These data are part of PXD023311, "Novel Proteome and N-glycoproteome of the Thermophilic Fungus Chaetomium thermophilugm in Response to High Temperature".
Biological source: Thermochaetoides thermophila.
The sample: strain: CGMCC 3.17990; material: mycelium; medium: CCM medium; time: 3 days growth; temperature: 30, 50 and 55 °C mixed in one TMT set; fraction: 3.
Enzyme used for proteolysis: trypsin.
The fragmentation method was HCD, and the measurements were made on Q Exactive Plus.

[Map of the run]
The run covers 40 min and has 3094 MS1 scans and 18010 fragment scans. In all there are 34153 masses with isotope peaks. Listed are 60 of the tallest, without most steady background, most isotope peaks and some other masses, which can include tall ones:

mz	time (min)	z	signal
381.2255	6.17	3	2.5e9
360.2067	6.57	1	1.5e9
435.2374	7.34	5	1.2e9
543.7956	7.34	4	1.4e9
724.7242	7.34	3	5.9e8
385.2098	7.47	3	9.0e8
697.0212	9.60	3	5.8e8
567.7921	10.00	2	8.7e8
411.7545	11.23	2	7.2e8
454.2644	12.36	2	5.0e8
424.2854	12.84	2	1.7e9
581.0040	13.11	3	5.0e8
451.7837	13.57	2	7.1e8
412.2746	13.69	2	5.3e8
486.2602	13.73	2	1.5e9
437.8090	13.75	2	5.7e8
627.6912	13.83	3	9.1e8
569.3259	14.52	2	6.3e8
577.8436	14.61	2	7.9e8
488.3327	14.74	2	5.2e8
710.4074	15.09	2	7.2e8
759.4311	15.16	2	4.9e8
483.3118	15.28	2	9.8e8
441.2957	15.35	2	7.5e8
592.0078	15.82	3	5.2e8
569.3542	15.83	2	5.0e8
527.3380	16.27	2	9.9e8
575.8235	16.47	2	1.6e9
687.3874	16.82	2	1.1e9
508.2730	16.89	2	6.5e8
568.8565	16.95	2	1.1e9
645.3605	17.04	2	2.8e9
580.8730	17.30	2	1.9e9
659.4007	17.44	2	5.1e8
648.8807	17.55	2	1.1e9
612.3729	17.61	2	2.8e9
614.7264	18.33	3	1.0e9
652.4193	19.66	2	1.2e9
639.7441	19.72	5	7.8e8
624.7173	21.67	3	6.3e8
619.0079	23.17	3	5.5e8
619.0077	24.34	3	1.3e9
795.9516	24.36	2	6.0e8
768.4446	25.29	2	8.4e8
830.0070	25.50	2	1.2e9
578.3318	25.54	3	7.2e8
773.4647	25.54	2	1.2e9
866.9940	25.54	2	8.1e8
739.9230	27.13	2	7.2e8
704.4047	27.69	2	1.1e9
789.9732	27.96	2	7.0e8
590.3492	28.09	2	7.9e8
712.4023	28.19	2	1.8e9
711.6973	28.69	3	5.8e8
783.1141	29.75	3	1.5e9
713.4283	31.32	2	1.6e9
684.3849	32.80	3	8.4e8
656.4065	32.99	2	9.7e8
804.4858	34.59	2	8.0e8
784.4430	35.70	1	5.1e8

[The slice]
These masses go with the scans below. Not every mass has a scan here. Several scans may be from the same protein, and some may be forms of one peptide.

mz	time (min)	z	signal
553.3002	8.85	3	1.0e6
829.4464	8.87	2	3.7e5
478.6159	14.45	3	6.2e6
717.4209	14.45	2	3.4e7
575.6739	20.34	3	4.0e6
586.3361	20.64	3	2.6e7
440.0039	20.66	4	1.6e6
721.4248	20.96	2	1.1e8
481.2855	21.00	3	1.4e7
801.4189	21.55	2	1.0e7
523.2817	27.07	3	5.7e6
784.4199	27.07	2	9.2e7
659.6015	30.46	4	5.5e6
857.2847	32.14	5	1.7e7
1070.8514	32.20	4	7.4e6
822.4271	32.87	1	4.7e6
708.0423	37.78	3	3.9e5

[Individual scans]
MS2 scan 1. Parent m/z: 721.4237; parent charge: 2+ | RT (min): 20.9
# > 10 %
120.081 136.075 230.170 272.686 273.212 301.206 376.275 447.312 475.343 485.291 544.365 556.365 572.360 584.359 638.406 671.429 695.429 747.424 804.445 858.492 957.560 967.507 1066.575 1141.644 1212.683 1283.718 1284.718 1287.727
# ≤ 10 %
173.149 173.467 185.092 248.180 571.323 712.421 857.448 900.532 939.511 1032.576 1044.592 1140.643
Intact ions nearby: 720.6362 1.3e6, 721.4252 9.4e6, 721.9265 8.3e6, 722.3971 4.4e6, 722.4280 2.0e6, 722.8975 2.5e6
Possible sequences:
1. [TMT6plex]-APSVYGYVK[TMT6plex] | 99%
Interpreted peaks: {"y(1)": 376.275, "y(2)": 475.343, "y(3)": 638.406, "y(4)": 695.429, "y(5)": 858.492, "y(6)": 957.560, "y(7)": 1044.592, "y(8)": 1141.644, "y(8)(2+)": 571.323, "b(1)": 301.206, "b(3)": 485.291, "b(4)": 584.359, "b(5)": 747.424, "b(6)": 804.445, "b(7)": 967.507, "b(8)": 1066.575, "a(1)": 273.212, "a(4)": 556.365, "a(7)": 939.511, "prec-H2O(2+)": 712.421, "int(PS)": 185.092, "Imm-Y": 136.075, "whole tag": 230.170}

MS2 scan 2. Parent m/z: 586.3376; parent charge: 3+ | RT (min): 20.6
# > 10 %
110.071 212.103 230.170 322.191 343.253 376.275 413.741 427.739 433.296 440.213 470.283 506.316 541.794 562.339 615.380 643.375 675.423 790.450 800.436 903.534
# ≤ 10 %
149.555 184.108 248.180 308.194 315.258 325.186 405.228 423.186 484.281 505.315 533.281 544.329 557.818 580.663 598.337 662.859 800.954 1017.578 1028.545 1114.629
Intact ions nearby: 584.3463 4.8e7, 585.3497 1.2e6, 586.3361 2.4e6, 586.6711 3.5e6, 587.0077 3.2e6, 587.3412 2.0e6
Possible sequences:
1. [TMT6plex]-IYHPNIDLEGK[TMT6plex] | 99%
Interpreted peaks: {"y(1)": 376.275, "y(2)": 433.296, "y(3)": 562.339, "y(4)": 675.423, "y(5)": 790.450, "y(6)": 903.534, "y(7)": 1017.578, "y(8)": 1114.629, "y(8)(2+)": 557.818, "b(1)": 343.253, "b(2)": 506.316, "b(3)": 643.375, "b(3)(2+)": 322.191, "b(5)(2+)": 427.739, "b(6)(2+)": 484.281, "b(7)(2+)": 541.794, "b(8)(2+)": 598.337, "b(9)(2+)": 662.859, "y(3)-H2O": 544.329, "b(7)-NH3(2+)": 533.281, "a(1)": 315.258, "a(3)": 615.380, "prec-NH3(3+)": 580.663, "int(PN-CO)": 184.108, "int(PN)": 212.103, "int(PNI)": 325.186, "int(PNID)": 440.213, "Imm-H": 110.071, "whole tag": 230.170}

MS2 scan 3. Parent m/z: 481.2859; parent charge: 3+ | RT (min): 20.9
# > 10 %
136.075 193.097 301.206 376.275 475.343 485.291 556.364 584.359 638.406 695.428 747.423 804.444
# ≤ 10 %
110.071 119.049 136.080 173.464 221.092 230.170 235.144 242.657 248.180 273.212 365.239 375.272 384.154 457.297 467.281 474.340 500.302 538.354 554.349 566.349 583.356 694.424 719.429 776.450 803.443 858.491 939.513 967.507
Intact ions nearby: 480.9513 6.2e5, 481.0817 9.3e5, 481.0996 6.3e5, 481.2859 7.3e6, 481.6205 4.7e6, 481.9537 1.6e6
Same neutral mass as scan 1, at another charge and at about the same time. The peaks in common include that scan's b(5), b(6), b(7), y(1), y(2), y(3), y(4) and y(5).
Possible sequences:
1. [TMT6plex]-APSVYGYVK[TMT6plex] | 99%
Interpreted peaks: {"y(1)": 376.275, "y(2)": 475.343, "y(3)": 638.406, "y(4)": 695.428, "y(5)": 858.491, "b(1)": 301.206, "b(3)": 485.291, "b(4)": 584.359, "b(5)": 747.423, "b(6)": 804.444, "b(7)": 967.507, "b(3)-H2O": 467.281, "b(4)-H2O": 566.349, "a(1)": 273.212, "a(3)": 457.297, "a(4)": 556.364, "a(5)": 719.429, "a(6)": 776.450, "a(7)": 939.513, "int(YG-CO)": 193.097, "int(YG)": 221.092, "int(YGY)": 384.154, "Imm-Y": 136.075, "whole tag": 230.170}

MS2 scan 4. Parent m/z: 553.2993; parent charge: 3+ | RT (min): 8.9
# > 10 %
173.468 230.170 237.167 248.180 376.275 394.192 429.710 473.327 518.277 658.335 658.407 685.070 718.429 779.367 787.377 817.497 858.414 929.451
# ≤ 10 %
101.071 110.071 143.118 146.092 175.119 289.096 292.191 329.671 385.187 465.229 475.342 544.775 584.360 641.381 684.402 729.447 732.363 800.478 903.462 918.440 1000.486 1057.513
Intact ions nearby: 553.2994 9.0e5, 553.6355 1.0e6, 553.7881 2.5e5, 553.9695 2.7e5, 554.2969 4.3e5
Possible sequences:
1. [TMT6plex]-AENGGEAAAGQPK[TMT6plex] | 99%
Interpreted peaks: {"y(1)": 376.275, "y(2)": 473.327, "y(2)(2+)": 237.167, "y(4)": 658.407, "y(5)": 729.447, "y(6)": 800.478, "b(5)": 658.335, "b(6)": 787.377, "b(7)": 858.414, "b(8)": 929.451, "b(9)": 1000.486, "b(10)": 1057.513, "y(3)-NH3": 584.360, "y(4)-NH3": 641.381, "Imm-Q": 101.071, "whole tag": 230.170}

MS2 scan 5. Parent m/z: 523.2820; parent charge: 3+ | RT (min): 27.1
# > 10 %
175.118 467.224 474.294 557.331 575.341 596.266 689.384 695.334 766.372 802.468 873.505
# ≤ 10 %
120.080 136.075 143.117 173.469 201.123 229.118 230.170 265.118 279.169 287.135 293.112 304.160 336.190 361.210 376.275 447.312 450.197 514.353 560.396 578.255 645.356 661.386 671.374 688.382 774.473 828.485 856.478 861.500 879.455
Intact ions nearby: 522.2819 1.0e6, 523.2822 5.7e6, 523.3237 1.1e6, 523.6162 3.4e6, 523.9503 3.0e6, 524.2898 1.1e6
Possible sequences:
1. [TMT6plex]-MLTNLAVEYER | 99%
Interpreted peaks: {"y(1)": 175.118, "y(2)": 304.160, "y(3)": 467.224, "y(4)": 596.266, "y(5)": 695.334, "y(6)": 766.372, "y(7)": 879.455, "b(1)": 361.210, "b(2)": 474.294, "b(3)": 575.341, "b(4)": 689.384, "b(5)": 802.468, "b(6)": 873.505, "y(2)-NH3": 287.135, "y(3)-NH3": 450.197, "y(4)-H2O": 578.255, "b(3)-H2O": 557.331, "b(4)-H2O": 671.374, "b(6)-NH3": 856.478, "a(4)": 661.386, "a(5)": 774.473, "int(VE-CO)": 201.123, "int(VE)": 229.118, "int(EY-CO)": 265.118, "int(EY)": 293.112, "Imm-Y": 136.075, "whole tag": 230.170}

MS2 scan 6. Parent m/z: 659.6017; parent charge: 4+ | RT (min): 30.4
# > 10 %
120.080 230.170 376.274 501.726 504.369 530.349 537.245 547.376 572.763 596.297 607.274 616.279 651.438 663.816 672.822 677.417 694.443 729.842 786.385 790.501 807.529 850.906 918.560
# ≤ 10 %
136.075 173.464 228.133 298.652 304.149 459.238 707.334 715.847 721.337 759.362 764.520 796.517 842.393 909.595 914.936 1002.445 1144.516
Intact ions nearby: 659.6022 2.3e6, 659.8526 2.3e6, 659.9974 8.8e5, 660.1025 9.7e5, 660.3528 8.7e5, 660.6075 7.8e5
Possible sequences: unknown

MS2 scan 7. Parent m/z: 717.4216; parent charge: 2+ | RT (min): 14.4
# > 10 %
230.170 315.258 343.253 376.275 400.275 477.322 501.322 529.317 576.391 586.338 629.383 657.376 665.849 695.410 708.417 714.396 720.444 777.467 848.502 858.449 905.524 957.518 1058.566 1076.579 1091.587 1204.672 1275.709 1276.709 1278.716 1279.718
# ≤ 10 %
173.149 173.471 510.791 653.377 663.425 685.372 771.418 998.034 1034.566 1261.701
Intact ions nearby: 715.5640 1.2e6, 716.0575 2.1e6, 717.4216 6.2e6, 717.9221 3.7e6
Possible sequences:
1. [TMT6plex]-LGEGAGGSVTK[TMT6plex] | 99%
Interpreted peaks: {"y(1)": 376.275, "y(2)": 477.322, "y(3)": 576.391, "y(4)": 663.425, "y(5)": 720.444, "y(6)": 777.467, "y(7)": 848.502, "y(8)": 905.524, "y(9)": 1034.566, "y(10)": 1091.587, "b(1)": 343.253, "b(2)": 400.275, "b(3)": 529.317, "b(4)": 586.338, "b(5)": 657.376, "b(6)": 714.396, "b(7)": 771.418, "b(8)": 858.449, "b(9)": 957.518, "b(10)": 1058.566, "a(1)": 315.258, "a(3)": 501.322, "a(5)": 629.383, "prec-H2O(2+)": 708.417, "whole tag": 230.170}

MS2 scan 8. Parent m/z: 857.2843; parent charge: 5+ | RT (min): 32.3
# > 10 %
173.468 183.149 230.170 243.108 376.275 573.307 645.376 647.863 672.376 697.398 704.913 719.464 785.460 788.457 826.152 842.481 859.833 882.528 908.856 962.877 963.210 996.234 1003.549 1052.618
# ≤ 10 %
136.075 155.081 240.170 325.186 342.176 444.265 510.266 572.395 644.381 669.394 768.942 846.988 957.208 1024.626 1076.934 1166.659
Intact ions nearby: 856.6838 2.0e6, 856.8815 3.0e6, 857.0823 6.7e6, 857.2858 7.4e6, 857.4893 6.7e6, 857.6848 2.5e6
Possible sequences:
1. [TMT6plex]-VDEVLGPINQVYFTIK[TMT6plex]PSEGVQATSFK[TMT6plex]PGDK[TMT6plex] selected as M+2 | 99%
Interpreted peaks: {"y(1)": 376.275, "y(4)": 645.376, "y(8)(2+)": 669.394, "y(9)(2+)": 704.913, "y(10)(2+)": 768.942, "y(12)(2+)": 846.988, "y(15)(2+)": 1003.549, "y(16)(3+)": 788.457, "y(17)(3+)": 826.152, "y(18)(3+)": 859.833, "y(19)(3+)": 908.856, "y(20)(3+)": 963.210, "y(21)(3+)": 996.234, "y(23)(3+)": 1076.934, "b(2)": 444.265, "b(3)": 573.307, "b(4)": 672.376, "b(5)": 785.460, "b(6)": 842.481, "b(8)": 1052.618, "b(9)": 1166.659, "a(4)": 644.381, "a(8)": 1024.626, "int(GP)": 155.081, "int(NQ)": 243.108, "int(PIN)": 325.186, "int(NQV)": 342.176, "int(TIK[TMT6plex])": 572.395, "int(FTIK[TMT6plex])": 719.464, "Imm-Y": 136.075, "whole tag": 230.170}

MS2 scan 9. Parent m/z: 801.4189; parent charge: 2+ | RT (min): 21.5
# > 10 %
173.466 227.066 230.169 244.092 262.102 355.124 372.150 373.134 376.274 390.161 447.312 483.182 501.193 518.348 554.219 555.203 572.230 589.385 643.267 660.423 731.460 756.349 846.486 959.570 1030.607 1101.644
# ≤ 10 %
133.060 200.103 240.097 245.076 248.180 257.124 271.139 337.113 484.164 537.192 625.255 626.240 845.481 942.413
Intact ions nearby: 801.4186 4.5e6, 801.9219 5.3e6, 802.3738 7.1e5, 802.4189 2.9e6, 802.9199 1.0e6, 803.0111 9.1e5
Possible sequences:
1. [Acetyl]-SDQQAALDAAAAAK[TMT6plex] | 99%
Interpreted peaks: {"y(1)": 376.274, "y(2)": 447.312, "y(3)": 518.348, "y(4)": 589.385, "y(5)": 660.423, "y(6)": 731.460, "y(7)": 846.486, "y(8)": 959.570, "y(9)": 1030.607, "y(10)": 1101.644, "b(2)": 245.076, "b(3)": 373.134, "b(4)": 501.193, "b(5)": 572.230, "b(6)": 643.267, "b(7)": 756.349, "b(9)": 942.413, "b(2)-H2O": 227.066, "b(3)-H2O": 355.124, "b(4)-H2O": 483.182, "b(4)-NH3": 484.164, "b(5)-H2O": 554.219, "b(5)-NH3": 555.203, "b(6)-H2O": 625.255, "b(6)-NH3": 626.240, "int(QA)": 200.103, "int(DQ)": 244.092, "int(QQ)": 257.124, "int(QAA)": 271.139, "int(DQQ)": 372.150, "whole tag": 230.169}

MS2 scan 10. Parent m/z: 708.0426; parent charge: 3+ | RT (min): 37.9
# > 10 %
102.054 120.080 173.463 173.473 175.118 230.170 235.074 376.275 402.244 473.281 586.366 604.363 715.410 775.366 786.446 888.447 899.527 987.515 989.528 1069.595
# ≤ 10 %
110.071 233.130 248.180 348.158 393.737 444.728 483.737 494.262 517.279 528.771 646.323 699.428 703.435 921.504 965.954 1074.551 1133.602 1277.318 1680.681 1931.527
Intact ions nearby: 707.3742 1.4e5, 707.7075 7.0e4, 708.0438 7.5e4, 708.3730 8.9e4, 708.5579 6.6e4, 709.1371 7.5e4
Possible sequences: unassigned
Seems to contain ions of: [TMT6plex]-DTAEEIVSM[Oxidation]LAELAGAVR (3+), giving y(1) 175.118, y(4) 402.244, y(5) 473.281, b(3) 517.279, y(6) 586.366, b(4) 646.323, y(7) 715.410, b(5) 775.366, y(8) 786.446, b(6) 888.447, y(9) 899.527, b(7) 987.515, b(8) 1074.551, y(11) 1133.602

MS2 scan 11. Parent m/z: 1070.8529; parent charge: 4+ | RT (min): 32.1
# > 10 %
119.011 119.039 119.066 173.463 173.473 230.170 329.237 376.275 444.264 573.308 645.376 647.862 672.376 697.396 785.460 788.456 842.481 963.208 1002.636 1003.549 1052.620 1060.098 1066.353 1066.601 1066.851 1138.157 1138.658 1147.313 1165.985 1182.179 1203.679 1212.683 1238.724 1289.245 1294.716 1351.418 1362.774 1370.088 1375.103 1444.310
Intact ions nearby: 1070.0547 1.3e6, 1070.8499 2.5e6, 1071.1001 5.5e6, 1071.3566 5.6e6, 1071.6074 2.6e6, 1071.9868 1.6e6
Possible sequences:
1. [TMT6plex]-VDEVLGPINQVYFTIK[TMT6plex]PSEGVQATSFK[TMT6plex]PGDK[TMT6plex] | 99%
Interpreted peaks: {"y(1)": 376.275, "y(4)": 645.376, "y(5)": 1002.636, "y(15)(2+)": 1003.549, "y(16)(2+)": 1182.179, "y(16)(3+)": 788.456, "y(17)(2+)": 1238.724, "y(18)(2+)": 1289.245, "y(19)(2+)": 1362.774, "y(20)(2+)": 1444.310, "y(20)(3+)": 963.208, "y(26)(3+)": 1165.985, "y(27)(3+)": 1203.679, "b(1)": 329.237, "b(2)": 444.264, "b(3)": 573.308, "b(4)": 672.376, "b(5)": 785.460, "b(6)": 842.481, "b(8)": 1052.620, "b(10)": 1294.716, "b(16)(2+)": 1138.157, "b(27)(3+)": 1212.683, "prec-H2O(4+)": 1066.353, "prec-NH3(4+)": 1066.601, "whole tag": 230.170, "prec-NH3(4+) 13C": 1066.851, "b(16)(2+) 13C": 1138.658}

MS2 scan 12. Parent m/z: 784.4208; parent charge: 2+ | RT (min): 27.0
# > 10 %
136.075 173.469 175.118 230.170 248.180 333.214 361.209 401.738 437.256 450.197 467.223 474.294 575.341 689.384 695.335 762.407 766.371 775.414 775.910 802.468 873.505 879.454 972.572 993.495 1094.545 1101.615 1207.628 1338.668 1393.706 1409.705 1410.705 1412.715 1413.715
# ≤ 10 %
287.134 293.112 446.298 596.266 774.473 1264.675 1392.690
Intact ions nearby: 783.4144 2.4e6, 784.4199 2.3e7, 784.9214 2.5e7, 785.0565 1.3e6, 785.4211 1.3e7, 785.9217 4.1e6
Same neutral mass as scan 5, at another charge and at about the same time. The peaks in common include that scan's b(5), b(6), y(1), y(3), y(4), y(5), y(6) and y(7).
Possible sequences:
1. [TMT6plex]-MLTNLAVEYER | 99%
Interpreted peaks: {"y(1)": 175.118, "y(3)": 467.223, "y(4)": 596.266, "y(5)": 695.335, "y(6)": 766.371, "y(7)": 879.454, "y(8)": 993.495, "y(9)": 1094.545, "y(10)": 1207.628, "b(1)": 361.209, "b(2)": 474.294, "b(3)": 575.341, "b(4)": 689.384, "b(5)": 802.468, "b(6)": 873.505, "b(7)": 972.572, "b(8)": 1101.615, "b(9)": 1264.675, "y(2)-NH3": 287.134, "y(3)-NH3": 450.197, "a(1)": 333.214, "a(2)": 446.298, "a(5)": 774.473, "prec-H2O(2+)": 775.414, "prec-NH3(2+)": 775.910, "int(EY)": 293.112, "Imm-Y": 136.075, "whole tag": 230.170}

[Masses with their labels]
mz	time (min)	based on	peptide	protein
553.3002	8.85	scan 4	[TMT6plex]-AENGGEAAAGQPK[TMT6plex]	NEDD8-conjugating enzyme UBC12 (G0SDG2)
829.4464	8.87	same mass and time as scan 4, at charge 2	[TMT6plex]-AENGGEAAAGQPK[TMT6plex]	NEDD8-conjugating enzyme UBC12 (G0SDG2)
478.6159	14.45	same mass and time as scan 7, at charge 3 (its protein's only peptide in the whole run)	[TMT6plex]-LGEGAGGSVTK[TMT6plex]	Protein kinase domain-containing protein (G0SHN5) (rests on one peptide)
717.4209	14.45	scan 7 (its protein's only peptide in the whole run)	[TMT6plex]-LGEGAGGSVTK[TMT6plex]	Protein kinase domain-containing protein (G0SHN5) (rests on one peptide)
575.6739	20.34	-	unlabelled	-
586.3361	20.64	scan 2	[TMT6plex]-IYHPNIDLEGK[TMT6plex]	NEDD8-conjugating enzyme UBC12 (G0SDG2)
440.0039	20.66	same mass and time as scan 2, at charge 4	[TMT6plex]-IYHPNIDLEGK[TMT6plex]	NEDD8-conjugating enzyme UBC12 (G0SDG2)
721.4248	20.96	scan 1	[TMT6plex]-APSVYGYVK[TMT6plex]	CRAL-TRIO domain-containing protein (G0S286)
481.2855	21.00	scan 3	[TMT6plex]-APSVYGYVK[TMT6plex]	CRAL-TRIO domain-containing protein (G0S286)
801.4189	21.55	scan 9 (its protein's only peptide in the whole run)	[Acetyl]-SDQQAALDAAAAAK[TMT6plex]	Triacylglycerol lipase-like protein (G0S9Q7) (rests on one peptide)
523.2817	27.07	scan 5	[TMT6plex]-MLTNLAVEYER	CRAL-TRIO domain-containing protein (G0S286)
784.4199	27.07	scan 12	[TMT6plex]-MLTNLAVEYER	CRAL-TRIO domain-containing protein (G0S286)
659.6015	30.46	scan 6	unlabelled	-
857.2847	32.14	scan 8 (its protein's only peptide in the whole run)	[TMT6plex]-VDEVLGPINQVYFTIK[TMT6plex]PSEGVQATSFK[TMT6plex]PGDK[TMT6plex] selected as M+2	H/ACA ribonucleoprotein complex subunit (G0SAZ1) (rests on one peptide)
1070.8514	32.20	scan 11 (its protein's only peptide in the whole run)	[TMT6plex]-VDEVLGPINQVYFTIK[TMT6plex]PSEGVQATSFK[TMT6plex]PGDK[TMT6plex]	H/ACA ribonucleoprotein complex subunit (G0SAZ1) (rests on one peptide)
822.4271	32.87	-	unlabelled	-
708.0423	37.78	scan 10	unlabelled	-

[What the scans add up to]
- Scans 1, 3, 5 and 12: 2 peptides of CRAL-TRIO domain-containing protein (CTHT_0016350, G0S286, Chaetomium thermophilum). These scans cover residues 149-159 and 193-201 of its 341 residues.
- Scans 2 and 4: 2 peptides of NEDD8-conjugating enzyme UBC12 (CTHT_0051670, G0SDG2, Chaetomium thermophilum). These scans cover residues 14-26 and 97-107 of its 182 residues.